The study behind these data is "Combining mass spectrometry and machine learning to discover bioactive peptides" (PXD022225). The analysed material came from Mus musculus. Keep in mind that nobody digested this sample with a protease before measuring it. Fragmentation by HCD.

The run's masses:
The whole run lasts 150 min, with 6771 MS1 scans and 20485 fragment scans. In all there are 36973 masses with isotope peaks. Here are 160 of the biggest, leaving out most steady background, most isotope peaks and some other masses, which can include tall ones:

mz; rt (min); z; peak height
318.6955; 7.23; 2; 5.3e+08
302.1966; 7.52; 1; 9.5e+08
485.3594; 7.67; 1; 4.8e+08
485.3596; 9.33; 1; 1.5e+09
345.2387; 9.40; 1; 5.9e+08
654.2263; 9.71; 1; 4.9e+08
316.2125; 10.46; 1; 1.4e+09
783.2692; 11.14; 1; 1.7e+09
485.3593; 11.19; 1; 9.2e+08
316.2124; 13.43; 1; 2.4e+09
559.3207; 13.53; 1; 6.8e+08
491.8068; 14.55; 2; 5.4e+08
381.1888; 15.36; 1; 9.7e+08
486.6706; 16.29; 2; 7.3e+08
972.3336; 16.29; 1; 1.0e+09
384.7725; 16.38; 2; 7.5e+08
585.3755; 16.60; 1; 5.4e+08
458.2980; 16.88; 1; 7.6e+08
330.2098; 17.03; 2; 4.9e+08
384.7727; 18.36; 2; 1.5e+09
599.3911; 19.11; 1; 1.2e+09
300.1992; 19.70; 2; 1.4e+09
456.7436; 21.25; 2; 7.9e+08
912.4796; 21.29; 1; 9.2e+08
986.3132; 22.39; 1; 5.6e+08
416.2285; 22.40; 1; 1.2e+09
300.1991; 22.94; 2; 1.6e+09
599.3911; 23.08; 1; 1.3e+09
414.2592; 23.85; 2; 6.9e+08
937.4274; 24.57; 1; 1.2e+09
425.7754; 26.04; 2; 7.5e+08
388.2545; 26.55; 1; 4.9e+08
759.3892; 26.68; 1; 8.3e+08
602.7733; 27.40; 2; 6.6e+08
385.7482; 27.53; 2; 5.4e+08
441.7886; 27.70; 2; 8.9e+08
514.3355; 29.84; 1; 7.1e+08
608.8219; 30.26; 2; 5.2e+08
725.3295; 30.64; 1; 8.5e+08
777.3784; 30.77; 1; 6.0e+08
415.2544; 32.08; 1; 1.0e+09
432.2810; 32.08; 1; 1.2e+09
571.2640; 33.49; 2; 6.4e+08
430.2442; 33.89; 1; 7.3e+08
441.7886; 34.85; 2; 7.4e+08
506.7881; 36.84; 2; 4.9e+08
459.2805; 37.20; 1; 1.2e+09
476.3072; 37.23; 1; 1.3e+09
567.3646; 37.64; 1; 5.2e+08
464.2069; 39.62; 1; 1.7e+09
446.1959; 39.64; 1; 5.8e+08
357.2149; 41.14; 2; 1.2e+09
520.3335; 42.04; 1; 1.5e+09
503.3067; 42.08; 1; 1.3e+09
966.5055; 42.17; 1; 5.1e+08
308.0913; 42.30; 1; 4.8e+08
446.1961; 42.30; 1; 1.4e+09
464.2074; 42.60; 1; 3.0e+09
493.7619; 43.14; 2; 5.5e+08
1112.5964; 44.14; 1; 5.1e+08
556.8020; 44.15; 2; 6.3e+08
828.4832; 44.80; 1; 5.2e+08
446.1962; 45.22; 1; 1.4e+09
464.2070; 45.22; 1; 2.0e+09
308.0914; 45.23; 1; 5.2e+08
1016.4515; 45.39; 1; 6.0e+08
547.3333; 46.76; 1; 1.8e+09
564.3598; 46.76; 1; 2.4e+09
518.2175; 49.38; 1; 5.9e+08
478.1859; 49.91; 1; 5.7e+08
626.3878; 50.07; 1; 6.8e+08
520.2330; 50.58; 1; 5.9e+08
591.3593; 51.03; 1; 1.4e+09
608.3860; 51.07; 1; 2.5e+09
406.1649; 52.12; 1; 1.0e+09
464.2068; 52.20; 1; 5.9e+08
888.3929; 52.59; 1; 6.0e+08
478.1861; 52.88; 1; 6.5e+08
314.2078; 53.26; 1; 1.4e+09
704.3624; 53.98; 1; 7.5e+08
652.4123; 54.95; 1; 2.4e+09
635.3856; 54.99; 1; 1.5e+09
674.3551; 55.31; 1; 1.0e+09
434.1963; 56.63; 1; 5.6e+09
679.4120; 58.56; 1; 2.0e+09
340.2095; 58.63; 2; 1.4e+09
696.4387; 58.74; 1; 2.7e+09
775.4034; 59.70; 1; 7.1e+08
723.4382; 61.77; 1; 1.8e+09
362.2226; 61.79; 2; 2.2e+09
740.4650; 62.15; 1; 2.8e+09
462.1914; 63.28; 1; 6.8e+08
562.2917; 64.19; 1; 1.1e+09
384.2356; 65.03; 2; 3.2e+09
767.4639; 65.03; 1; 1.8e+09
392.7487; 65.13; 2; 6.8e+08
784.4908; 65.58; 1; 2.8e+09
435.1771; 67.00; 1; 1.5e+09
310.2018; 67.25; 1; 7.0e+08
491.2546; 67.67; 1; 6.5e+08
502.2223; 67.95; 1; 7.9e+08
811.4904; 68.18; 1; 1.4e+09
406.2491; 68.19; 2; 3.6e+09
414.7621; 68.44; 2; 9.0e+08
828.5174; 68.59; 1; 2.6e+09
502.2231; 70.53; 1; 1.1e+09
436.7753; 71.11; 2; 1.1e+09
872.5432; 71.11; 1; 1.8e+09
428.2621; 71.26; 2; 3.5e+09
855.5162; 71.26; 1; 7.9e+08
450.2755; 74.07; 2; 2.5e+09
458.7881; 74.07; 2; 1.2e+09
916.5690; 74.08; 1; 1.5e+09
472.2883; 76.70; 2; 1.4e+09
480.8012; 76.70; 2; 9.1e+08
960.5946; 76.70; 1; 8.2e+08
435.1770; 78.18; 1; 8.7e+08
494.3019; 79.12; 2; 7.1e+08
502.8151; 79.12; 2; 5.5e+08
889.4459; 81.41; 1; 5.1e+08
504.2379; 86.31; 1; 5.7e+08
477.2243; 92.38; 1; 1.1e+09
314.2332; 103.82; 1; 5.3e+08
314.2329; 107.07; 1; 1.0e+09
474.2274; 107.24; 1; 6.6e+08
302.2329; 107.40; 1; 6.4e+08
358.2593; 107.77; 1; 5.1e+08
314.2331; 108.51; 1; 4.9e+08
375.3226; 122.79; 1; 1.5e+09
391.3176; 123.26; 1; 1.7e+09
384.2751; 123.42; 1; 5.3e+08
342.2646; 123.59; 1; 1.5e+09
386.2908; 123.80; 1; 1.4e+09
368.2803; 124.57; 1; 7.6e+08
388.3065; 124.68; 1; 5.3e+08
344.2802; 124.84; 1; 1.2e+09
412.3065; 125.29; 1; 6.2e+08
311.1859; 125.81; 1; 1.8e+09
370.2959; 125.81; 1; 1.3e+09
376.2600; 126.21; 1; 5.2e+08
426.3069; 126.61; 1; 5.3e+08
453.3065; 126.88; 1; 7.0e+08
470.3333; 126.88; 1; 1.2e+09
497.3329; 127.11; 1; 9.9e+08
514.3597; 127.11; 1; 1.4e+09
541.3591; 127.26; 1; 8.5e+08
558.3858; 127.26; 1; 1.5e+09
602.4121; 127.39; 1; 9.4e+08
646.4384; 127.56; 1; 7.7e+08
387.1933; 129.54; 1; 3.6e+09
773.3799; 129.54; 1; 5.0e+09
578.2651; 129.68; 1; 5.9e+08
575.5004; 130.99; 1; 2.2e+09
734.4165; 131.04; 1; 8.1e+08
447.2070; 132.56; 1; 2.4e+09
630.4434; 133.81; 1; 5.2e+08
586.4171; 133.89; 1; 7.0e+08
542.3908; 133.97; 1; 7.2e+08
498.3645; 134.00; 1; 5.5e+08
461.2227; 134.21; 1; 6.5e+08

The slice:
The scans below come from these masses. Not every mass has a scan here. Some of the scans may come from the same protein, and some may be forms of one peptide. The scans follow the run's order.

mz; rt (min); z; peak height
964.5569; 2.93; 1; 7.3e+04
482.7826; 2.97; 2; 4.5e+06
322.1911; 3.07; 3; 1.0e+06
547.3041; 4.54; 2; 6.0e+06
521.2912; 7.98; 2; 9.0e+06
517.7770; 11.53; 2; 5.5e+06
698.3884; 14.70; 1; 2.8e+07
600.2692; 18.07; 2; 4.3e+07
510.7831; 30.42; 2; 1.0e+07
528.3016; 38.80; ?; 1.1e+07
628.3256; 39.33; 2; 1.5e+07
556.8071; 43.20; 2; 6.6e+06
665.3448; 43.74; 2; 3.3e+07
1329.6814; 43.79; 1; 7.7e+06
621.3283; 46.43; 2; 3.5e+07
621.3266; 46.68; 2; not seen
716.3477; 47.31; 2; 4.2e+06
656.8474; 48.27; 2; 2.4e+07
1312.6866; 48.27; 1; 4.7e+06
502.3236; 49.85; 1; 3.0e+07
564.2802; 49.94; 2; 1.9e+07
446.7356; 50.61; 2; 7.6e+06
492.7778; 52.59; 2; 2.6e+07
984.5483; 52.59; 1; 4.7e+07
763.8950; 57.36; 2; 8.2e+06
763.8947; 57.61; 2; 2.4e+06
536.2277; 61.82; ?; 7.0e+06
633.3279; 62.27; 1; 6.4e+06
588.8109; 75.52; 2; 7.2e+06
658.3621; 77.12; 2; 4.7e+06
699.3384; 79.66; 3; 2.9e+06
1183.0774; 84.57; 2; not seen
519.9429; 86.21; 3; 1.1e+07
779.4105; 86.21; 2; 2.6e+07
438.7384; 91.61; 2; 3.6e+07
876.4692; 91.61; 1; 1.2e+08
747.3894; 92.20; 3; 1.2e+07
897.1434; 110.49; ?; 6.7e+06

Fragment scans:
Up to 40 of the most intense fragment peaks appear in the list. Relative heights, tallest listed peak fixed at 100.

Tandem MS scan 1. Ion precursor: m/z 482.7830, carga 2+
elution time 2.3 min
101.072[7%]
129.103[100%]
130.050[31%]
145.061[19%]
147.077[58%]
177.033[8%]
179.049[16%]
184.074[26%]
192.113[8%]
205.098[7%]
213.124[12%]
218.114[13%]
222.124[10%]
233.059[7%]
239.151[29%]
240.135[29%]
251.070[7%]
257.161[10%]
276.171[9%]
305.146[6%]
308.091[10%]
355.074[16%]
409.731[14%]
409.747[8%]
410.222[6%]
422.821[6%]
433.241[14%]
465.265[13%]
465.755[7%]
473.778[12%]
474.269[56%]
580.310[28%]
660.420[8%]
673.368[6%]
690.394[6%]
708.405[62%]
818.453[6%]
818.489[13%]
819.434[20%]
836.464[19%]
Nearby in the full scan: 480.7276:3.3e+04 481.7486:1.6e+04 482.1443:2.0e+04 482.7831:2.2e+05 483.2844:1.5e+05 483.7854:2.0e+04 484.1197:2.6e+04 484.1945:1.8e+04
Proposed peptide: KQKFKSAQ, 99%
What each peak is: Imm-Q at 101.072, y1-NH3 at 130.050, y1 at 147.077, y2 at 218.114, b2-H2O at 239.151, b2-NH3 at 240.135, b2 at 257.161, internal KF at 276.171, y3 at 305.146, y7-H2O^2+ at 409.731, b7^2+ at 409.747, y7-NH3^2+ at 410.222, y4 at 433.241, prec-H2O^2+ at 473.778, prec-NH3^2+ at 474.269, y5 at 580.310, b5 at 660.420, y6-H2O at 690.394, y6 at 708.405, y7-H2O at 818.453, b7 at 818.489, y7-NH3 at 819.434, y7 at 836.464

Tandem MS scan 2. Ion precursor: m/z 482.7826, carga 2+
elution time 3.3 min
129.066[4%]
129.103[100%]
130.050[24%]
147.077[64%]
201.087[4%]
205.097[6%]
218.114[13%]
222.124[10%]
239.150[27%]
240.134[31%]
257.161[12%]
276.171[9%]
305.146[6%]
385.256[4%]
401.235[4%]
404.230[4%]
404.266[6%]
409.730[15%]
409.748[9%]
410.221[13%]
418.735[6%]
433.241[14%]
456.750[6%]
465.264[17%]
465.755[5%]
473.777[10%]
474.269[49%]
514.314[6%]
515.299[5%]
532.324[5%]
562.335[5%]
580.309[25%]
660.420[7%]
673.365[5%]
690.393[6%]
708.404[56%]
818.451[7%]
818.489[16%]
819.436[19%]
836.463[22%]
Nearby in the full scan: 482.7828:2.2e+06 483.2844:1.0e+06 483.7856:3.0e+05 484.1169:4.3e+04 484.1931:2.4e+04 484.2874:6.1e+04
Same precursor as scan 1. The peaks in common include that scan's b7^2+, y1, y2, y3, y4, y5, y6 and y7.
Proposed peptide: KQKFKSAQ, 99%
What each peak is: y1-H2O at 129.066, y1-NH3 at 130.050, y1 at 147.077, y2-NH3 at 201.087, y2 at 218.114, b2-H2O at 239.150, b2-NH3 at 240.134, b2 at 257.161, internal KF at 276.171, y3 at 305.146, b3 at 385.256, b7-NH3^2+ at 401.235, internal QKF at 404.230, internal KFK at 404.266, y7-H2O^2+ at 409.730, b7^2+ at 409.748, y7-NH3^2+ at 410.221, y7^2+ at 418.735, y4 at 433.241, prec-H2O^2+ at 473.777, prec-NH3^2+ at 474.269, b4-H2O at 514.314, b4-NH3 at 515.299, b4 at 532.324, y5 at 580.309, b5 at 660.420, y6-H2O at 690.393, y6 at 708.404, y7-H2O at 818.451, b7 at 818.489, y7-NH3 at 819.436, y7 at 836.463

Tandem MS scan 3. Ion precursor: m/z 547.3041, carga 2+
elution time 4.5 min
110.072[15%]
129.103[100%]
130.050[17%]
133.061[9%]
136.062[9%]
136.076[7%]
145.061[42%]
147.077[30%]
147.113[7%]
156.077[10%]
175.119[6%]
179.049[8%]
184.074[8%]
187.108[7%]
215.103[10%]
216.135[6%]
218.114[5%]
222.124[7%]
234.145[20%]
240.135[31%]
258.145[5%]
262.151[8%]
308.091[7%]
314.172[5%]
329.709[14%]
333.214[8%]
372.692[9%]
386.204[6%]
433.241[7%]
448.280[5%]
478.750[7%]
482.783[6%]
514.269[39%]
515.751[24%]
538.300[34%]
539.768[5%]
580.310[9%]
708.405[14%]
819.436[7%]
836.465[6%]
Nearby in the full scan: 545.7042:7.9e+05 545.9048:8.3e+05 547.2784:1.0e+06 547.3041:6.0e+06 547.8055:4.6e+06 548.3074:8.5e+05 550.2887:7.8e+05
Against scan 1, this peptide measures about 129.04 Da heavier. Shared peaks include scan 1's y1, y2, y4, y5, y6 and y7. Moved by the same mass: that scan's b2 to 386.204 (b3 here).
Proposed peptide: EKQKFKSAQ, 99%
What each peak is: y1-NH3 at 130.050, y1 at 147.077, y2 at 218.114, b2-H2O at 240.135, b2 at 258.145, b3 at 386.204, y4 at 433.241, y8^2+ at 482.783, prec-H2O^2+ at 538.300, y5 at 580.310, y6 at 708.405, y7-NH3 at 819.436, y7 at 836.465

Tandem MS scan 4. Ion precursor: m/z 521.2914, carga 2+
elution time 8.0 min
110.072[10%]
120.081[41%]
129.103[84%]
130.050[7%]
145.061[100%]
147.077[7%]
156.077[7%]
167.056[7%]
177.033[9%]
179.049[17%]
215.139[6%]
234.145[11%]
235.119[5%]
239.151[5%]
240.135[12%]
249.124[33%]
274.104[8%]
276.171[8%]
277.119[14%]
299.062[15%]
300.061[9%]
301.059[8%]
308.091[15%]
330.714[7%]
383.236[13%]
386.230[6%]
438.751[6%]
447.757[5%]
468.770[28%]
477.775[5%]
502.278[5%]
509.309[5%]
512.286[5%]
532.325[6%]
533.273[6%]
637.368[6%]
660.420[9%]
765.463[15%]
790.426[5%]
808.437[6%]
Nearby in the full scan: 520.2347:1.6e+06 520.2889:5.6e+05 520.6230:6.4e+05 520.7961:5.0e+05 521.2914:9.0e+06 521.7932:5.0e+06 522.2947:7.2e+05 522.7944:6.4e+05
Proposed peptide: FEKQKFKS, 99%
What each peak is: Imm-F at 120.081, y2 at 234.145, a2 at 249.124, b2 at 277.119, y6^2+ at 383.236, y7-H2O^2+ at 438.751, y7^2+ at 447.757, b7^2+ at 468.770, y4 at 509.309, prec-H2O^2+ at 512.286, internal KQKF at 532.325, b4 at 533.273, y5 at 637.368, y6 at 765.463, b6-H2O at 790.426, b6 at 808.437

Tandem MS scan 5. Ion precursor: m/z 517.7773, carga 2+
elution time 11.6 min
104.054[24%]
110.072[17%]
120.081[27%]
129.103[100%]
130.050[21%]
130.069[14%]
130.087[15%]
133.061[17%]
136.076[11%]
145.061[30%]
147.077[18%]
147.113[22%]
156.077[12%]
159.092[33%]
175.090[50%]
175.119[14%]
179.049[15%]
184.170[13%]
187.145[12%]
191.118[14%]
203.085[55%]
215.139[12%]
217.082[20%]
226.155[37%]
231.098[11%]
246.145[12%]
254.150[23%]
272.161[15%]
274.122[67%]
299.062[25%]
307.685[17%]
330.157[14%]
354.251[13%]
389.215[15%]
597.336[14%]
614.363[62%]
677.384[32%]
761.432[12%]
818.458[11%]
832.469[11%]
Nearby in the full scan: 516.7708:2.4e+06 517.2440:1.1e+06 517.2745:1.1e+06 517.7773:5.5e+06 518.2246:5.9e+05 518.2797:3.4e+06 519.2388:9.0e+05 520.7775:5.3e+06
Proposed peptide: MAAFPKKQN, 99%
What each peak is: Imm-M at 104.054, Imm-F at 120.081, y1 at 133.061, a2 at 175.090, b2 at 203.085, b3 at 274.122, y5^2+ at 307.685, internal PKK at 354.251, y3 at 389.215, y5-NH3 at 597.336, y5 at 614.363, y6 at 761.432, y7 at 832.469

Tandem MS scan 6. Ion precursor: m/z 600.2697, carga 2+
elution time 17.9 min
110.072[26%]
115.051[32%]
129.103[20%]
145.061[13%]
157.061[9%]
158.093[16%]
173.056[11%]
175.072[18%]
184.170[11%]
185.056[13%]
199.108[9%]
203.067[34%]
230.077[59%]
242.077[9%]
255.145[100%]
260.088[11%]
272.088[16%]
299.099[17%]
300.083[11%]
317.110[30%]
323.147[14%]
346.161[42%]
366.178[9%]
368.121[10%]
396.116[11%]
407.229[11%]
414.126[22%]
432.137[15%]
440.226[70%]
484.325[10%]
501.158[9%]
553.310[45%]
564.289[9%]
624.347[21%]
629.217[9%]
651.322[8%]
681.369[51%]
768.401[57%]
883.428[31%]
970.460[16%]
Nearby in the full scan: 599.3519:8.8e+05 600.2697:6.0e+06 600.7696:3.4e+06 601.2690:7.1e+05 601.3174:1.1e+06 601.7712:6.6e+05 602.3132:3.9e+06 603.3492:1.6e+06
Proposed peptide: GGDSDSGALGQHV, 99%
What each peak is: Imm-H at 110.072, b2 at 115.051, internal SG at 145.061, internal GD at 173.056, internal DS-CO at 175.072, internal DS-H2O at 185.056, internal DS at 203.067, b3 at 230.077, internal GDS-H2O at 242.077, y2 at 255.145, internal GDS at 260.088, b4-H2O at 299.099, b4 at 317.110, internal GQH at 323.147, y3-NH3 at 366.178, b5-H2O at 414.126, b5 at 432.137, y4 at 440.226, b6-H2O at 501.158, y5 at 553.310, y6 at 624.347, b8-H2O at 629.217, y7 at 681.369, y8 at 768.401, y9 at 883.428, y10 at 970.460

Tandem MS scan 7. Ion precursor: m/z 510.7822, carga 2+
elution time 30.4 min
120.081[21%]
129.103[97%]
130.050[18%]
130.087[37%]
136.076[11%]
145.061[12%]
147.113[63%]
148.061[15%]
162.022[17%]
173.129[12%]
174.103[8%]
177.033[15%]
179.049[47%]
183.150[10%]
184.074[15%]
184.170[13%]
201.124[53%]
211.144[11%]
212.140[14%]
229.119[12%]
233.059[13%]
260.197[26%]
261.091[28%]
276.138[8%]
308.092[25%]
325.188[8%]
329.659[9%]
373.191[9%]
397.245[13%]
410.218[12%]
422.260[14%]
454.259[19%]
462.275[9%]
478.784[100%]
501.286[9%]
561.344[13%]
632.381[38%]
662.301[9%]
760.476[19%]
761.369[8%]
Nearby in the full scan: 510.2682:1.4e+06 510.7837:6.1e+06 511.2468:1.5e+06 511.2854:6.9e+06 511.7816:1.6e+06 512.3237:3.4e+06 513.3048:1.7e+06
Proposed peptide: (+42.01)-AM(+15.99)KAVCVLK, 99%
What each peak is: y1-H2O at 129.103, y1-NH3 at 130.087, y1 at 147.113, y2 at 260.197, b2 at 261.091, b3-CH4SO at 325.188, internal AVCV at 373.191, y8-CH4SO^2+ at 422.260, y8^2+ at 454.259, y4 at 462.275, prec-CH4SO^2+ at 478.784, y5 at 561.344, y6 at 632.381, b6 at 662.301, y7 at 760.476, b7 at 761.369

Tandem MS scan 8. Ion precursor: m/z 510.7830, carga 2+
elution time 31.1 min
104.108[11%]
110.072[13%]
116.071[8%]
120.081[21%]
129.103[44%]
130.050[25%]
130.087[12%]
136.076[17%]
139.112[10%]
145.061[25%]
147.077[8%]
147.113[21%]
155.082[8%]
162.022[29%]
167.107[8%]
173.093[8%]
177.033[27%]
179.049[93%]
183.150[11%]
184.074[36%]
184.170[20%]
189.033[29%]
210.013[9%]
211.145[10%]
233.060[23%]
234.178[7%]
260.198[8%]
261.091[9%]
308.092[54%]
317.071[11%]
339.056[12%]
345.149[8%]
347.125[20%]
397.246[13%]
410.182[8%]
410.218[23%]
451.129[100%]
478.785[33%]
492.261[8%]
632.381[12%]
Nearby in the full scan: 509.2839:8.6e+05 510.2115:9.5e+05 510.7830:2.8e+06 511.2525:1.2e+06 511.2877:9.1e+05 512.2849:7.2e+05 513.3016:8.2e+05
The same precursor as scan 7. The peaks in common include scan 7's b2, y1, y2 and y6.
Proposed peptide: (+42.01)-AM(+15.99)KAVCVLK, 90%
What each peak is: y1-H2O at 129.103, y1-NH3 at 130.087, y1 at 147.113, y2 at 260.198, b2 at 261.091, prec-CH4SO^2+ at 478.785, y6 at 632.381

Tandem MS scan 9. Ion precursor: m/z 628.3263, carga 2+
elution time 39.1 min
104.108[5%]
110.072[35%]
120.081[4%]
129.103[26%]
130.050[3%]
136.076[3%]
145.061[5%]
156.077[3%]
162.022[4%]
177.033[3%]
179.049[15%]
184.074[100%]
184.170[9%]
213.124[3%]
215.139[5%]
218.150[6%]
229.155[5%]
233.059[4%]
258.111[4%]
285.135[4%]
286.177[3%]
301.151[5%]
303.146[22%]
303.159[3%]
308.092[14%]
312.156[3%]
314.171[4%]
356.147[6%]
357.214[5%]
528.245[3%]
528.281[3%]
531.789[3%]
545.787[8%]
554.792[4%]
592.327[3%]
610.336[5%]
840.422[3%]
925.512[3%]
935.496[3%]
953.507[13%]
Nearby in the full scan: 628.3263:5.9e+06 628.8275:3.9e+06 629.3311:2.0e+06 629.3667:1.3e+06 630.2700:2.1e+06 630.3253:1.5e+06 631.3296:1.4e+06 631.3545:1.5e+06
Proposed peptide: KGDGPVQGTIHF, 90%
What each peak is: Imm-H at 110.072, Imm-F at 120.081, y2-H2O at 285.135, b3 at 301.151, y2 at 303.146, b11^2+ at 545.787, b9 at 840.422, a10 at 925.512, b10-H2O at 935.496, b10 at 953.507

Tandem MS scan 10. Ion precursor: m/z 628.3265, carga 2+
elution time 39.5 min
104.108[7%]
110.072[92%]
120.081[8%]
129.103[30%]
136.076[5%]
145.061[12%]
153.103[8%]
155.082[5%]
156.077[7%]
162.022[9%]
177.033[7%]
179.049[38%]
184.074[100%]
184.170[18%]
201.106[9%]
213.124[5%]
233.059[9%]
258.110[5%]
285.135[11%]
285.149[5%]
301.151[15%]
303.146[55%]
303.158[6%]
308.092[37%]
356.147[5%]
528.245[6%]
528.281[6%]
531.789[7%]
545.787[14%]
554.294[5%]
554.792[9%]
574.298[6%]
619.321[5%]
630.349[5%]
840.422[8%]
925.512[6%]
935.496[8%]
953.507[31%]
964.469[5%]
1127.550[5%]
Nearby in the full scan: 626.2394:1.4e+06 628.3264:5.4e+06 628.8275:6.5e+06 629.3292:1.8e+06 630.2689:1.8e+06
Same precursor as scan 9 and at about the same time. Shared peaks include that scan's b3, b9, b10, b11^2+ and y2.
Proposed peptide: KGDGPVQGTIHF, 99%
What each peak is: Imm-H at 110.072, Imm-F at 120.081, y2-H2O at 285.135, b3 at 301.151, y2 at 303.146, b11^2+ at 545.787, b6 at 554.294, y5 at 574.298, prec-H2O^2+ at 619.321, b9 at 840.422, a10 at 925.512, b10-H2O at 935.496, b10 at 953.507, y11 at 1127.550

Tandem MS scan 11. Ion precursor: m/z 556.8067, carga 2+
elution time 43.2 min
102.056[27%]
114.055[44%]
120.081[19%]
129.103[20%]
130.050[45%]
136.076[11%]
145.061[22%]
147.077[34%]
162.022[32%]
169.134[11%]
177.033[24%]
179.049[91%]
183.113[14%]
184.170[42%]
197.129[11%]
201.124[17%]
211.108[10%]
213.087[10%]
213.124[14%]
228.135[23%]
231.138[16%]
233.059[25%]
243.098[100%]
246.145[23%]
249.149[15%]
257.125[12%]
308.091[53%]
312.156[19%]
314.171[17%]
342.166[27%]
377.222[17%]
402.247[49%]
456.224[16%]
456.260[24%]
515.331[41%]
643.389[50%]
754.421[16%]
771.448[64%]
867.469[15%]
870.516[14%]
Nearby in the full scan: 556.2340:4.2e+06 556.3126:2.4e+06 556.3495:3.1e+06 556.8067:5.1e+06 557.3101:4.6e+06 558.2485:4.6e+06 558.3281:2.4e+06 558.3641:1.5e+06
Proposed peptide: (+42.01)-AEVQQLRVQ, 99%
What each peak is: Imm-E at 102.056, b1 at 114.055, y1-NH3 at 130.050, y1 at 147.077, y2-H2O at 228.135, b2 at 243.098, y2 at 246.145, internal QQ at 257.125, a3 at 314.171, b3 at 342.166, y3 at 402.247, y4 at 515.331, y5 at 643.389, y6-NH3 at 754.421, y6 at 771.448, b7 at 867.469, y7 at 870.516

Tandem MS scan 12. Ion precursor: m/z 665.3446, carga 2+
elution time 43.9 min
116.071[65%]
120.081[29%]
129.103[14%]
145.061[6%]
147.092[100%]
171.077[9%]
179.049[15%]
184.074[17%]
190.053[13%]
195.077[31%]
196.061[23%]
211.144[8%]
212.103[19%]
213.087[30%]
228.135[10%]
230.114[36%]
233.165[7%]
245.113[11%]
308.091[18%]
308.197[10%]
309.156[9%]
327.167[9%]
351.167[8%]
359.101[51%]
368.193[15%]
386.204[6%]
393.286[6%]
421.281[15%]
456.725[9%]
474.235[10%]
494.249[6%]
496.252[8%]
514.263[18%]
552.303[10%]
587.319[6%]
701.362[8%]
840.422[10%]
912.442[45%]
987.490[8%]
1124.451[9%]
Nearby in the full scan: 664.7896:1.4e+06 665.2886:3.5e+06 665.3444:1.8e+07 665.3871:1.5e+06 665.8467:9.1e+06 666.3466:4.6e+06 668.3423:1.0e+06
Proposed peptide: (+42.01)-SKQQPTQFINP, 99%
What each peak is: y1 at 116.071, Imm-F at 120.081, y2-H2O at 212.103, y2-NH3 at 213.087, y2 at 230.114, internal QPT-H2O at 309.156, internal QPT at 327.167, b3-H2O at 368.193, b3 at 386.204, internal PTQF at 474.235, b8^2+ at 494.249, b4-H2O at 496.252, b4 at 514.263, internal PTQFI at 587.319, y6-H2O at 701.362, b7 at 840.422, b8 at 987.490

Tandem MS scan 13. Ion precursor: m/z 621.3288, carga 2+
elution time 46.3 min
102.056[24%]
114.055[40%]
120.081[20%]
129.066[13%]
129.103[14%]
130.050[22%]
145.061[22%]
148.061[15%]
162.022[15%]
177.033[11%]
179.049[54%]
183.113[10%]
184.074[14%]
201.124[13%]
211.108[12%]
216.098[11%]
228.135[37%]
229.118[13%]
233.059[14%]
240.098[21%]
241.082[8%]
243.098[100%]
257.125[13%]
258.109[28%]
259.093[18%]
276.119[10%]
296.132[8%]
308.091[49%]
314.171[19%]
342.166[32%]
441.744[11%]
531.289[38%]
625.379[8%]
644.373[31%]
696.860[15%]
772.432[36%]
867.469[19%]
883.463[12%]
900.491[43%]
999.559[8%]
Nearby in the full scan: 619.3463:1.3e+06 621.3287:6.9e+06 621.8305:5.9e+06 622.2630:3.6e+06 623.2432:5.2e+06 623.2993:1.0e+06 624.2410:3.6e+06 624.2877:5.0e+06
Compared with scan 11, the neutral mass is about 129.04 Da heavier. Shared peaks include that scan's b1, b2, b3 and b7. Moved by the same mass: that scan's y1 to 276.119 (y2 here), y3 to 531.289 (y4 here), y4 to 644.373 (y5 here), y5 to 772.432 (y6 here), y6 to 900.491 (y7 here).
Proposed peptide: (+42.01)-AEVQQLRVQE, 99%
What each peak is: Imm-E at 102.056, b1 at 114.055, y1-H2O at 130.050, y1 at 148.061, internal EV-CO at 201.124, internal EV-H2O at 211.108, internal VQ at 228.135, internal EV at 229.118, b2 at 243.098, internal QQ at 257.125, y2-H2O at 258.109, y2-NH3 at 259.093, y2 at 276.119, a3 at 314.171, b3 at 342.166, y7-H2O^2+ at 441.744, y4 at 531.289, y5 at 644.373, y6 at 772.432, b7 at 867.469, y7-NH3 at 883.463, y7 at 900.491, y8 at 999.559

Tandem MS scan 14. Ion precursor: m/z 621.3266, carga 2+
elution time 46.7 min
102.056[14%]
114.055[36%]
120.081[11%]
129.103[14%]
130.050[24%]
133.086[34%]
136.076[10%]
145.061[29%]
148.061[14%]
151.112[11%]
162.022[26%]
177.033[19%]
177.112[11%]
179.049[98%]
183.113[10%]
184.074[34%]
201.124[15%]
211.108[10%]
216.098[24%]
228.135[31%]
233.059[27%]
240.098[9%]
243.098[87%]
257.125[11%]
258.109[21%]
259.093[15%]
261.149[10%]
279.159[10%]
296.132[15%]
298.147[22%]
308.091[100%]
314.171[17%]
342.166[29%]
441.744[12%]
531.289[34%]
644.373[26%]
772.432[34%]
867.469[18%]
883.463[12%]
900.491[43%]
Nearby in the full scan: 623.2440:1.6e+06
The same precursor as scan 13 and at about the same time. The peaks in common include that scan's b2, b3, b7, y1, y4, y5, y6 and y7.
Proposed peptide: (+42.01)-AEVQQLRVQE, 99%
What each peak is: Imm-E at 102.056, b1 at 114.055, y1-H2O at 130.050, y1 at 148.061, internal VQ at 228.135, b2 at 243.098, internal QQ at 257.125, y2-H2O at 258.109, y2-NH3 at 259.093, a3 at 314.171, b3 at 342.166, y7-H2O^2+ at 441.744, y4 at 531.289, y5 at 644.373, y6 at 772.432, b7 at 867.469, y7-NH3 at 883.463, y7 at 900.491

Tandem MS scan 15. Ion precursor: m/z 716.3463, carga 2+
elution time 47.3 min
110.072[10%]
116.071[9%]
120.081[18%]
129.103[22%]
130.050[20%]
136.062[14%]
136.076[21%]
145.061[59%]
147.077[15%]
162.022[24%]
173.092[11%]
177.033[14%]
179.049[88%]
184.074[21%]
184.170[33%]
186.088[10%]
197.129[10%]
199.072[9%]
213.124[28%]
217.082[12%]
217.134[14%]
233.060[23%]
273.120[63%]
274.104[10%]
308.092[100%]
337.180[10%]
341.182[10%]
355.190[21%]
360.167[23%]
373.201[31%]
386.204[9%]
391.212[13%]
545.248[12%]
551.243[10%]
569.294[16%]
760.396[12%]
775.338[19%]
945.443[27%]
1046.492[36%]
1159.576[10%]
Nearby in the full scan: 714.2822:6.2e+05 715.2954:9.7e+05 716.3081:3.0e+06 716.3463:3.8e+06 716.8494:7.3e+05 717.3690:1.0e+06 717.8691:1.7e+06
Proposed peptide: SGQITGLTEGQHGF, 99%
What each peak is: Imm-H at 110.072, Imm-F at 120.081, b2 at 145.061, b3 at 273.120, y3 at 360.167, b4 at 386.204, y5 at 545.248, y7 at 775.338, y9 at 945.443, y10 at 1046.492, y11 at 1159.576

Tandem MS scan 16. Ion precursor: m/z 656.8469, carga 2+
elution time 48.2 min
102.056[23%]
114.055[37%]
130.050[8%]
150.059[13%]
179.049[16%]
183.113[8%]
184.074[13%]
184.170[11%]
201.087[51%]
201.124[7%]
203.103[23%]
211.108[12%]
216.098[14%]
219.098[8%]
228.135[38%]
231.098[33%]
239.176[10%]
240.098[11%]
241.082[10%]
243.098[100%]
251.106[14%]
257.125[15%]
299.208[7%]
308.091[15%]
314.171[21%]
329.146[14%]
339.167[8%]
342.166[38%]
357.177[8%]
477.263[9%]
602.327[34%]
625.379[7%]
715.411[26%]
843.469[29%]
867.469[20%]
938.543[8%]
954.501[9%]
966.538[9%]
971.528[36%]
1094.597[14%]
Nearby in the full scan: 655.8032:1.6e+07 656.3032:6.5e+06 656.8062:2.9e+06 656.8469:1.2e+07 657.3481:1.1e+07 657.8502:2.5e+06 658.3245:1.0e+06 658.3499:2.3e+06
Against scan 13, the neutral mass is about 71.04 Da heavier. Recurring here: scan 13's b1, b2, b3 and b7. Moved by the same mass: that scan's y1 to 219.098 (y2 here), y4 to 602.327 (y5 here), y5 to 715.411 (y6 here), y6 to 843.469 (y7 here), y7 to 971.528 (y8 here).
Proposed peptide: (+42.01)-AEVQQLRVQEA, 99%
What each peak is: Imm-E at 102.056, b1 at 114.055, y2-H2O at 201.087, y2 at 219.098, internal VQ at 228.135, b2 at 243.098, internal QQ at 257.125, a3 at 314.171, y3-H2O at 329.146, internal EVQ-H2O at 339.167, b3 at 342.166, internal EVQ at 357.177, y8-H2O^2+ at 477.263, y5 at 602.327, y6 at 715.411, y7 at 843.469, b7 at 867.469, a8 at 938.543, y8-NH3 at 954.501, b8 at 966.538, y8 at 971.528, b9 at 1094.597

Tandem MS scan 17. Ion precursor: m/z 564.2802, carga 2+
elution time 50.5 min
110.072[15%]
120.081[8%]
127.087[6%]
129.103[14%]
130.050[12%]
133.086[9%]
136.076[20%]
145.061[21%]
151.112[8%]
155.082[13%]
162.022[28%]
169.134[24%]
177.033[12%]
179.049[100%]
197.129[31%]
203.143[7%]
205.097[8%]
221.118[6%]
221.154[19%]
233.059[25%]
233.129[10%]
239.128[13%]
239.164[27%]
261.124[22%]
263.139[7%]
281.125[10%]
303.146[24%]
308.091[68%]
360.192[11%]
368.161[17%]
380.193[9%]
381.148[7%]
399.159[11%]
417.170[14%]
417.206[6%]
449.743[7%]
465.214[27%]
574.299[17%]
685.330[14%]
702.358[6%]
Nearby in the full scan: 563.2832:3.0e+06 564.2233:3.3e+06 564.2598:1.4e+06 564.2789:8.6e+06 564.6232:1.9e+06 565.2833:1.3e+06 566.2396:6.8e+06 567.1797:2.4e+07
Proposed peptide: GDGPVQGTIHF, 90%
What each peak is: Imm-H at 110.072, Imm-F at 120.081, a2 at 145.061, y2 at 303.146, y8^2+ at 449.743, y5 at 574.299, y6-NH3 at 685.330, y6 at 702.358

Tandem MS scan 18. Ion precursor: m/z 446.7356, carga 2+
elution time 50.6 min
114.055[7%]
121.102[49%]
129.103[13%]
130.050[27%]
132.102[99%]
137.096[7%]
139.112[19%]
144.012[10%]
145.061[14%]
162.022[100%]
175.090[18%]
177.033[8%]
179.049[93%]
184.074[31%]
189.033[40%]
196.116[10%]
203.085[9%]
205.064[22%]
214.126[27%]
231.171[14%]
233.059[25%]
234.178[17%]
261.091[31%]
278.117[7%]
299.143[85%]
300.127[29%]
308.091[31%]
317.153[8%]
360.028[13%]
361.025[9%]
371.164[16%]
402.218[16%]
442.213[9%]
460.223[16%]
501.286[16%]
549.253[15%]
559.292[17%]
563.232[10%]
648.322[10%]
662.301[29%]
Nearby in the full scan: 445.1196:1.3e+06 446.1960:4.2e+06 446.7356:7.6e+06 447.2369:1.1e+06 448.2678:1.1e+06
Against scan 7, this peptide measures about 128.09 Da lighter. The peaks in common include scan 7's b2 and b6. Moved by the same mass: that scan's y2 to 132.102 (y1 here).
Proposed peptide: (+42.01)-AM(+15.99)KAVCVL, 99%
What each peak is: b1 at 114.055, y1 at 132.102, y2 at 231.171, b2 at 261.091, internal KAVC at 402.218, b4-H2O at 442.213, b4 at 460.223, b5 at 559.292, b6 at 662.301

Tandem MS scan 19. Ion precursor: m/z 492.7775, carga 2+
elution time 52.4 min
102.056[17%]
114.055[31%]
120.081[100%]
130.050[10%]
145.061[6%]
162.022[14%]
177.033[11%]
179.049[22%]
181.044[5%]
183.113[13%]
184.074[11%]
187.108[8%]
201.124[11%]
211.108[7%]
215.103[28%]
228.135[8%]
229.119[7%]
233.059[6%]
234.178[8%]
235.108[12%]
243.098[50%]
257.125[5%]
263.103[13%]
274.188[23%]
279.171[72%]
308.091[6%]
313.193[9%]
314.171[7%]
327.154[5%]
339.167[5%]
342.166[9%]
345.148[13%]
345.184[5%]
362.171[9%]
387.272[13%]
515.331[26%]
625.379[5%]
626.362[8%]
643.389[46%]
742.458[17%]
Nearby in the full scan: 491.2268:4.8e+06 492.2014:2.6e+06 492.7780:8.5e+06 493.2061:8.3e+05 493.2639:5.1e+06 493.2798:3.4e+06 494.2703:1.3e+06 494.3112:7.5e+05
Relative to scan 11, this peptide measures about 128.06 Da lighter. Shared peaks include scan 11's b1, b2 and b3. Moved by the same mass: scan 11's y3 to 274.188 (y2 here), y4 to 387.272 (y3 here), y5 to 515.331 (y4 here), y6 to 643.389 (y5 here), y7 to 742.458 (y6 here).
Proposed peptide: (+42.01)-AEVQQLRV, 99%
What each peak is: Imm-E at 102.056, b1 at 114.055, a2 at 215.103, b2 at 243.098, y2 at 274.188, a3 at 314.171, b3 at 342.166, y3 at 387.272, y4 at 515.331, y5-NH3 at 626.362, y5 at 643.389, y6 at 742.458

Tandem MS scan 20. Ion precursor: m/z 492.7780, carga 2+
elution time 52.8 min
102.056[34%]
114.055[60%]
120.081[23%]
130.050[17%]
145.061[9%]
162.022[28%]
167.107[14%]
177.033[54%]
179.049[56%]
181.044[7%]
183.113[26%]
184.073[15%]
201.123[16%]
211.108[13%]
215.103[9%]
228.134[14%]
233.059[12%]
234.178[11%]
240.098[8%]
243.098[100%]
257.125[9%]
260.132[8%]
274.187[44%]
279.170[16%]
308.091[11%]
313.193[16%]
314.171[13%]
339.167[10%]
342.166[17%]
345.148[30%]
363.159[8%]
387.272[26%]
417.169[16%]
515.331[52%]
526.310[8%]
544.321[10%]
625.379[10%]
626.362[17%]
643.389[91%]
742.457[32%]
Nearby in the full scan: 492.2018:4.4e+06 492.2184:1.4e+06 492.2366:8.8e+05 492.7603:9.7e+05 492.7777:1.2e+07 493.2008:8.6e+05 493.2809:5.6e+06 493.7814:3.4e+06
The same precursor as scan 19 and at about the same time. Recurring here: scan 19's b1, b2, b3, y2, y3, y4, y5 and y6.
Proposed peptide: (+42.01)-AEVQQLRV, 99%
What each peak is: Imm-E at 102.056, b1 at 114.055, a2 at 215.103, internal VQ at 228.134, b2 at 243.098, internal QQ at 257.125, y2 at 274.187, a3 at 314.171, b3 at 342.166, y3 at 387.272, y4 at 515.331, internal QQLR at 526.310, y5-NH3 at 626.362, y5 at 643.389, y6 at 742.457

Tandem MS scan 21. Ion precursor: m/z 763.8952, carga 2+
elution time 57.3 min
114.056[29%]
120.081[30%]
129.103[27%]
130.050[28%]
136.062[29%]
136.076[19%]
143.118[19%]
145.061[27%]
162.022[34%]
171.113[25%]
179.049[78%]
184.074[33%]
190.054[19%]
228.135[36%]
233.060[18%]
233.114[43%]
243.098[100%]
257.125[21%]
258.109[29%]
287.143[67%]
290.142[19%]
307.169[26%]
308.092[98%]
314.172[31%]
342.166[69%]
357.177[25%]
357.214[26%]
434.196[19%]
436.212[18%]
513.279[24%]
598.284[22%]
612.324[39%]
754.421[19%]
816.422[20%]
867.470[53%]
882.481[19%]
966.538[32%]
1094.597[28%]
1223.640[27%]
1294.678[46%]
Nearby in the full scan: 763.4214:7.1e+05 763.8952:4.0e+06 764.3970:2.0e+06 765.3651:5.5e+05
Relative to scan 16, this peptide measures about 214.10 Da heavier. Recurring here: scan 16's b1, b2, b3, b7, b8 and b9. Shifted by that mass: that scan's y5 to 816.422 (y7 here).
Proposed peptide: (+42.01)-AEVQQLRVQEAVD, 99%
What each peak is: b1 at 114.056, y2 at 233.114, b2 at 243.098, a3 at 314.172, b3 at 342.166, internal EVQ at 357.177, internal RVQE at 513.279, b5 at 598.284, b10^2+ at 612.324, y7 at 816.422, b7 at 867.470, b8 at 966.538, b9 at 1094.597, b10 at 1223.640, b11 at 1294.678

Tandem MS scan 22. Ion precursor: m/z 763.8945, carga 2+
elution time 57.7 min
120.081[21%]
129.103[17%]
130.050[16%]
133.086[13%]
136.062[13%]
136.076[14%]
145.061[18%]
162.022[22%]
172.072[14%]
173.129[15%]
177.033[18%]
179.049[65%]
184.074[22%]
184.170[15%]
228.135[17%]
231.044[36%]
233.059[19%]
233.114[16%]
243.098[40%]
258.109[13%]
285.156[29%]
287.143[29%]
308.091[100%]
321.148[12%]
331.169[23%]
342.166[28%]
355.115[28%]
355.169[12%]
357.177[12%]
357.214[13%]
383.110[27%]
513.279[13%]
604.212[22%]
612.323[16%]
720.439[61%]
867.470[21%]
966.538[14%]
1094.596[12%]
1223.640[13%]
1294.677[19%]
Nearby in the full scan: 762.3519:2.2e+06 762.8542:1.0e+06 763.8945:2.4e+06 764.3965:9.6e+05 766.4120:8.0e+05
Same precursor as scan 21 and at about the same time. The peaks in common include that scan's b3, b7, b8, b9, b10, b10^2+, b11 and y2.
Proposed peptide: (+42.01)-AEVQQLRVQEAVD, 99%
What each peak is: y2 at 233.114, b2 at 243.098, b3 at 342.166, b10^2+ at 612.323, b7 at 867.470, b8 at 966.538, b9 at 1094.596, b10 at 1223.640, b11 at 1294.677

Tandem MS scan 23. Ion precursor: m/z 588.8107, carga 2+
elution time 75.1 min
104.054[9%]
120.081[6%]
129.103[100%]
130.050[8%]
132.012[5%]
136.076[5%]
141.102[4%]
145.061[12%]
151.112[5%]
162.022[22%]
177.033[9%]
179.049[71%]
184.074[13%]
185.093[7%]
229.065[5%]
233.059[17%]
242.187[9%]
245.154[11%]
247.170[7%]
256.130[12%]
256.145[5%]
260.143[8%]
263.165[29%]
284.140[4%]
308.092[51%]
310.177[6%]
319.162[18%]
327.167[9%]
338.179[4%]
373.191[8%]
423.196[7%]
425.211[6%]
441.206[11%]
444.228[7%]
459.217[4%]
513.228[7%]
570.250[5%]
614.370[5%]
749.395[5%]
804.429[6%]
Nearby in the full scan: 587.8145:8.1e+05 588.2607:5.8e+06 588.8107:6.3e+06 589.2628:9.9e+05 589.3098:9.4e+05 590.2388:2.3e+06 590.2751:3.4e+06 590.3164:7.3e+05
Proposed peptide: (+42.01)-AMKAVCVLKGD, 90%
What each peak is: Imm-M at 104.054, y3 at 319.162, b3 at 373.191, b4 at 444.228, y8 at 804.429

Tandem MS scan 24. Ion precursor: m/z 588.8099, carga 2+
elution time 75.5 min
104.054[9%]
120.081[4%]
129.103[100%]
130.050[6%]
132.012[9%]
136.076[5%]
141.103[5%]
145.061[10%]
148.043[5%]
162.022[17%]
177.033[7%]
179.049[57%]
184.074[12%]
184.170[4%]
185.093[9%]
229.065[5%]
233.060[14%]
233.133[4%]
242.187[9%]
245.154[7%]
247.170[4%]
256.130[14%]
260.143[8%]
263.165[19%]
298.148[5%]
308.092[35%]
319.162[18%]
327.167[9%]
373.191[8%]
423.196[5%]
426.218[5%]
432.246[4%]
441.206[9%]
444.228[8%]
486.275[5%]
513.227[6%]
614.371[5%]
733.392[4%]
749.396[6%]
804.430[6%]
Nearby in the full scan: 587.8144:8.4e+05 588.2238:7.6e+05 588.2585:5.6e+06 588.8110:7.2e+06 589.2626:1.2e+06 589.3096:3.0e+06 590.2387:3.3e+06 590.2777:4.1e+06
Same precursor as scan 23 and at about the same time. Recurring here: scan 23's b3, b4, y3 and y8.
Proposed peptide: (+42.01)-AMKAVCVLKGD, 90%
What each peak is: Imm-M at 104.054, y3 at 319.162, b3 at 373.191, b4-H2O at 426.218, y4 at 432.246, b4 at 444.228, y7 at 733.392, y8 at 804.430

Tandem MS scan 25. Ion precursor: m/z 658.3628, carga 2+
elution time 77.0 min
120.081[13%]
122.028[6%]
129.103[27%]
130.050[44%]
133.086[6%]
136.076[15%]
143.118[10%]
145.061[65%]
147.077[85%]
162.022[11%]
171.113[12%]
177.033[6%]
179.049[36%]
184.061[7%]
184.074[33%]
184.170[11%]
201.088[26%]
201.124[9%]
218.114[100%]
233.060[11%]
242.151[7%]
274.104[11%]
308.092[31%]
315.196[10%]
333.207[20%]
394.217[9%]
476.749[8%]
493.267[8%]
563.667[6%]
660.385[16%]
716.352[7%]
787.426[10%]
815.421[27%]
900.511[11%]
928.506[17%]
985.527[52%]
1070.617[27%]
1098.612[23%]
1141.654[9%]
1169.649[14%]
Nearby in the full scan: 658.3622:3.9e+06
Proposed peptide: AGSRLACGVIGIAQ, 90%
What each peak is: y1-NH3 at 130.050, internal IG-CO at 143.118, internal GS at 145.061, y1 at 147.077, internal IG at 171.113, y2-NH3 at 201.088, y2 at 218.114, internal GIA at 242.151, b11^2+ at 493.267, b8 at 716.352, a9 at 787.426, b9 at 815.421, a10 at 900.511, b10 at 928.506, b11 at 985.527, a12 at 1070.617, b12 at 1098.612, a13 at 1141.654, b13 at 1169.649

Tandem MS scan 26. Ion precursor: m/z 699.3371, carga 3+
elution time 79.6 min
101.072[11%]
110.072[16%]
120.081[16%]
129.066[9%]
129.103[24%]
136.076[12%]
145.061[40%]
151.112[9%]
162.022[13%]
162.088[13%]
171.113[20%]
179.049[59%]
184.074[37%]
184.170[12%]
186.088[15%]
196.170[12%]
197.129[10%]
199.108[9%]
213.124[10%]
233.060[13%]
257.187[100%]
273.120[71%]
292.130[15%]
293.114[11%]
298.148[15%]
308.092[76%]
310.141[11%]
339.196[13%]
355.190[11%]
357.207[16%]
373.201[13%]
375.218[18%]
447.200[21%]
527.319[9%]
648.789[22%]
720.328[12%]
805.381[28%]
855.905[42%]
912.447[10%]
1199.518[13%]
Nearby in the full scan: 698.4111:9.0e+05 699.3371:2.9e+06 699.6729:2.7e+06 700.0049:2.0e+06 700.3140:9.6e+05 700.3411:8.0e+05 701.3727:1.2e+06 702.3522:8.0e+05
Proposed peptide: SGQITGLTEGQHGFHVHQY, 90%
What each peak is: Imm-Q at 101.072, Imm-H at 110.072, Imm-F at 120.081, Imm-Y at 136.076, b2 at 145.061, b3 at 273.120, y2-H2O at 292.130, y2-NH3 at 293.114, y2 at 310.141, y3 at 447.200, y12^2+ at 720.328, y14^2+ at 805.381, y15^2+ at 855.905, y16^2+ at 912.447

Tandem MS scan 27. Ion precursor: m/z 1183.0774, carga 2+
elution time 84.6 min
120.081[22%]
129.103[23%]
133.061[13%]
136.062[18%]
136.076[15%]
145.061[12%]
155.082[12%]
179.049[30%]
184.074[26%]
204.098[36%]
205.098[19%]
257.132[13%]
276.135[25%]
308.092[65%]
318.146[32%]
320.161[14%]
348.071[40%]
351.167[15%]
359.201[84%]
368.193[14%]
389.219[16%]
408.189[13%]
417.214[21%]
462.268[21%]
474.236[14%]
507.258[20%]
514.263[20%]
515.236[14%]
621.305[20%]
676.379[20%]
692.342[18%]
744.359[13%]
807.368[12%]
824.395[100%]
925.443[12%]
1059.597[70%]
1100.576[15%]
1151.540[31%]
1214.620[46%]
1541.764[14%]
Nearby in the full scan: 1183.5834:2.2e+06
Proposed peptide: (+42.01)-SKQQPTQFINPETPGYVGFAN, 99%
What each peak is: Imm-F at 120.081, y1 at 133.061, Imm-Y at 136.076, y2 at 204.098, internal GFA at 276.135, internal PGY at 318.146, internal GYV at 320.161, y3 at 351.167, b3-H2O at 368.193, internal QFI at 389.219, y4 at 408.189, internal PGYV at 417.214, internal PTQF at 474.236, y5 at 507.258, b4 at 514.263, internal PGYVGF at 621.305, y8-NH3 at 807.368, y8 at 824.395, y9 at 925.443, b9 at 1100.576, y11 at 1151.540, b10 at 1214.620, b13 at 1541.764

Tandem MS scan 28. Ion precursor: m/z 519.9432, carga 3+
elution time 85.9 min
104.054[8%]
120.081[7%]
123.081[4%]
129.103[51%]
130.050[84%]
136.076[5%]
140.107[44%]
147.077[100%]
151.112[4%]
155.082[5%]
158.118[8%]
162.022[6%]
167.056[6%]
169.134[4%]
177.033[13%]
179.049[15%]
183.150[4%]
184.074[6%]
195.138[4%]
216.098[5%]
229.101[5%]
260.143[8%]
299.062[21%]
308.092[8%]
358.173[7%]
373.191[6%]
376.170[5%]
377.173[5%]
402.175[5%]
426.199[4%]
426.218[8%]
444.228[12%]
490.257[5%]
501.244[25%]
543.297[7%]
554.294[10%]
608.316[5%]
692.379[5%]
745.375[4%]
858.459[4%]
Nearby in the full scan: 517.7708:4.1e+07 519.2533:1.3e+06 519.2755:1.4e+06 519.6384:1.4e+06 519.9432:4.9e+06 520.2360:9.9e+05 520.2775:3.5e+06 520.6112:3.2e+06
Proposed peptide: (+42.01)-AMKAVCVLKGDGPVQ, 99%
What each peak is: Imm-M at 104.054, y1-NH3 at 130.050, y1 at 147.077, internal GP at 155.082, internal MK at 260.143, internal KGDG at 358.173, b3 at 373.191, b4-H2O at 426.218, b4 at 444.228, b5 at 543.297, b12^2+ at 608.316, b7 at 745.375, b8 at 858.459

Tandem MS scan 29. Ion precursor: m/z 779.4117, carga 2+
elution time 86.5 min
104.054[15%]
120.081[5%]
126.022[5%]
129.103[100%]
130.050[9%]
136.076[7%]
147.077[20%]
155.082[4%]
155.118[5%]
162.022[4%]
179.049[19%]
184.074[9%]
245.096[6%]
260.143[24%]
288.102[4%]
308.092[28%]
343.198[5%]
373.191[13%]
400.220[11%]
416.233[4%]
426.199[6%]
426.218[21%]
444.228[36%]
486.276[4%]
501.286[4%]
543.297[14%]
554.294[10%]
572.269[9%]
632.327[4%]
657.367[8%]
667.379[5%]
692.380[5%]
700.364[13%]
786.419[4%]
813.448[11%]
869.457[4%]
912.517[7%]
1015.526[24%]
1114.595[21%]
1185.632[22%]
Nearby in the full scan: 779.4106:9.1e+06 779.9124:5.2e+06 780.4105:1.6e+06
Same neutral mass as scan 28, in a different charge state. The peaks in common include scan 28's b3, b4, b5 and y1.
Proposed peptide: (+42.01)-AMKAVCVLKGDGPVQ, 99%
What each peak is: Imm-M at 104.054, y1-NH3 at 130.050, y1 at 147.077, internal GP at 155.082, b2 at 245.096, internal MK at 260.143, y3 at 343.198, b3 at 373.191, y4 at 400.220, a4 at 416.233, b4-H2O at 426.218, b4 at 444.228, b5 at 543.297, y6 at 572.269, y13^2+ at 657.367, y7 at 700.364, y8 at 813.448, y9 at 912.517, y10 at 1015.526, y11 at 1114.595, y12 at 1185.632

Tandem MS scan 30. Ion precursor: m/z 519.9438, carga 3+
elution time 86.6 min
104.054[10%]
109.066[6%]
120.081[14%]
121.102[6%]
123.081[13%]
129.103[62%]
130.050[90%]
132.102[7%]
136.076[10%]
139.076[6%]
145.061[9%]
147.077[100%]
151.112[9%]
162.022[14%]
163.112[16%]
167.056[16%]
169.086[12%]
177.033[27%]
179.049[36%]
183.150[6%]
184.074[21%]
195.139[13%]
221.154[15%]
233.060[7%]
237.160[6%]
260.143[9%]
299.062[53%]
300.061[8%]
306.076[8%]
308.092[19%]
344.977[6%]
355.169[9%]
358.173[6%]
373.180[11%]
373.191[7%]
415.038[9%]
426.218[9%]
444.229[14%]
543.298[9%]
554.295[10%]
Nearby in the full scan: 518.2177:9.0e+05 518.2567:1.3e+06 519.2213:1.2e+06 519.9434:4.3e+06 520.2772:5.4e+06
The same neutral mass as scan 29, in a different charge state and at about the same time. The peaks in common include that scan's b3, b4, b5 and y1.
Proposed peptide: (+42.01)-AMKAVCVLKGDGPVQ, 90%
What each peak is: Imm-M at 104.054, y1-NH3 at 130.050, y1 at 147.077, internal KGDG at 358.173, b3 at 373.191, b4-H2O at 426.218, b4 at 444.229, b5 at 543.298

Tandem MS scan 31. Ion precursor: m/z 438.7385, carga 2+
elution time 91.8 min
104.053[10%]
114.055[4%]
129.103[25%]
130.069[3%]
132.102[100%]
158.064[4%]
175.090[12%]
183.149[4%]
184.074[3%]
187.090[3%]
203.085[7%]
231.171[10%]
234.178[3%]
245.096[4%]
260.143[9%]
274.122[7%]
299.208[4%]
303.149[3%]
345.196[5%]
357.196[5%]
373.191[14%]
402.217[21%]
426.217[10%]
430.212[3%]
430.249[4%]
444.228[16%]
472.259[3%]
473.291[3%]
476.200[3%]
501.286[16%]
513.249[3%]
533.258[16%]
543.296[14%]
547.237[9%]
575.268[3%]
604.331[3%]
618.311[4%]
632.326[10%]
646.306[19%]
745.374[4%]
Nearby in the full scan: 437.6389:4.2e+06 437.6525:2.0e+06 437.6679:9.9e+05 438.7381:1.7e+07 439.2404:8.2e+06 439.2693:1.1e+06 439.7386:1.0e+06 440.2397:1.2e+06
Relative to scan 18, this peptide measures about 15.99 Da lighter. Shared peaks include scan 18's b1, y1 and y2. Shifted by that mass: that scan's b2 to 245.096, b4 to 444.228, b5 to 543.296, b6 to 646.306.
Proposed peptide: (+42.01)-AMKAVCVL, 99%
What each peak is: Imm-M at 104.053, b1 at 114.055, y1 at 132.102, internal VC-CO at 175.090, internal VC at 203.085, y2 at 231.171, b2 at 245.096, internal MK at 260.143, internal AVC at 274.122, internal KAV at 299.208, a3 at 345.196, b3 at 373.191, internal KAVC at 402.217, b4-H2O at 426.217, internal MKAV at 430.249, b4 at 444.228, b5 at 543.296, a6 at 618.311, b6 at 646.306, b7 at 745.374

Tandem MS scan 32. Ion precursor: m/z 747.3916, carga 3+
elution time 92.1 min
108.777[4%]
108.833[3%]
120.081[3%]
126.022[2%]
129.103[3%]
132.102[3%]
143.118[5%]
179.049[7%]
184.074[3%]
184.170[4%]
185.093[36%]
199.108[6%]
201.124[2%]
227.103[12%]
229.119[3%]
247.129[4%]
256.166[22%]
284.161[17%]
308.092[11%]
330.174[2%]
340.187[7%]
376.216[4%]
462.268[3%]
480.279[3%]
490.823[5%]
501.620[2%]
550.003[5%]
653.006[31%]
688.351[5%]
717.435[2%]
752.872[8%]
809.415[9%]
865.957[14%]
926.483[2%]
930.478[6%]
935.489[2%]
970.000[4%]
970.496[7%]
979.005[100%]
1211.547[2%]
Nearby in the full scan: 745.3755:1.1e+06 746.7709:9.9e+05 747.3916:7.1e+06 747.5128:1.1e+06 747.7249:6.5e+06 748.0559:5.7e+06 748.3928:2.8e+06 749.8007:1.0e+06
Proposed peptide: (+42.01)-AAVPELLEQQEEDRSKLRS, 90%
What each peak is: b2 at 185.093, internal PE-CO at 199.108, internal PE at 227.103, a3 at 256.166, b3 at 284.161, internal PEL at 340.187, y16^3+ at 653.006, y11^2+ at 688.351, y12^2+ at 752.872, y13^2+ at 809.415, y14^2+ at 865.957, y15^2+ at 930.478, y16-H2O^2+ at 970.000, y16-NH3^2+ at 970.496, y16^2+ at 979.005

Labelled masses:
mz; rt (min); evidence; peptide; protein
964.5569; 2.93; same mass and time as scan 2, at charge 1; KQKFKSAQ; Bhmt
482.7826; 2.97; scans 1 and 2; KQKFKSAQ; Bhmt
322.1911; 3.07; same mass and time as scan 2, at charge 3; KQKFKSAQ; Bhmt
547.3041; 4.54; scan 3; EKQKFKSAQ; Bhmt
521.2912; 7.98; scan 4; FEKQKFKS; Bhmt
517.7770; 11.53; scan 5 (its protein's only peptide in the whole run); MAAFPKKQN; Cox7a2 (rests on one peptide)
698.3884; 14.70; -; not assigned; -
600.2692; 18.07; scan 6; GGDSDSGALGQHV; Septin2
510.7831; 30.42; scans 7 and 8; (+42.01)-AM(+15.99)KAVCVLK; Sod1
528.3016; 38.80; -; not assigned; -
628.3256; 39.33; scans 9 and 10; KGDGPVQGTIHF; Sod1
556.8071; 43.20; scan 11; (+42.01)-AEVQQLRVQ; Fam136a
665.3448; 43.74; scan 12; (+42.01)-SKQQPTQFINP; Septin2
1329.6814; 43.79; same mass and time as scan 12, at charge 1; (+42.01)-SKQQPTQFINP; Septin2
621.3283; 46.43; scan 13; (+42.01)-AEVQQLRVQE; Fam136a
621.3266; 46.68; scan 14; (+42.01)-AEVQQLRVQE; Fam136a
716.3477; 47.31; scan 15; SGQITGLTEGQHGF; Sod1
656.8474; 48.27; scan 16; (+42.01)-AEVQQLRVQEA; Fam136a
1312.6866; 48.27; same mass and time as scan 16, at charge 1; (+42.01)-AEVQQLRVQEA; Fam136a
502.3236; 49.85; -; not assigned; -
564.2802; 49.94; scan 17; GDGPVQGTIHF; Sod1
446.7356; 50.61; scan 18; (+42.01)-AM(+15.99)KAVCVL; Sod1
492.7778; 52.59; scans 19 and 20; (+42.01)-AEVQQLRV; Fam136a
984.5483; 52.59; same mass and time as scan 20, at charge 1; (+42.01)-AEVQQLRV; Fam136a
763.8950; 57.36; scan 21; (+42.01)-AEVQQLRVQEAVD; Fam136a
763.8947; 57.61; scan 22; (+42.01)-AEVQQLRVQEAVD; Fam136a
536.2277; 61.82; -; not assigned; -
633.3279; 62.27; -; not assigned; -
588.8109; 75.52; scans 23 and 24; (+42.01)-AMKAVCVLKGD; Sod1
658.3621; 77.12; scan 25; AGSRLACGVIGIAQ; Sod1
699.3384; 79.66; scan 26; SGQITGLTEGQHGFHVHQY; Sod1
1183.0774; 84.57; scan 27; (+42.01)-SKQQPTQFINPETPGYVGFAN; Septin2
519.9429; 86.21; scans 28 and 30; (+42.01)-AMKAVCVLKGDGPVQ; Sod1
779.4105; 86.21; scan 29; (+42.01)-AMKAVCVLKGDGPVQ; Sod1
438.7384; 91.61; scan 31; (+42.01)-AMKAVCVL; Sod1
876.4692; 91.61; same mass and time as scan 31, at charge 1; (+42.01)-AMKAVCVL; Sod1
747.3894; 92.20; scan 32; (+42.01)-AAVPELLEQQEEDRSKLRS; Snx5
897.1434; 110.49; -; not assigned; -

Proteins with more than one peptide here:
- Scans 1, 2, 3 and 4: 3 peptides of Betaine--homocysteine S-methyltransferase 1 (Bhmt, O35490). These scans cover residues 398-407 of its 407 residues.
- Scans 6, 12 and 27: 3 peptides of Septin-2 (Septin2, P42208). These scans cover residues 2-22 and 349-361 of its 361 residues.
- Scans 7, 8, 9, 10, 15, 17, 18, 23, 24, 25, 26, 28, 29, 30 and 31: 9 peptides of Superoxide dismutase [Cu-Zn] (Sod1, P08228). These scans cover residues 2-21, 33-51 and 141-154 of its 154 residues.
- Scans 11, 13, 14, 16, 19, 20, 21 and 22: 5 peptides of Protein FAM136A (Fam136a, Q9CR98). These scans cover residues 2-14 of its 138 residues.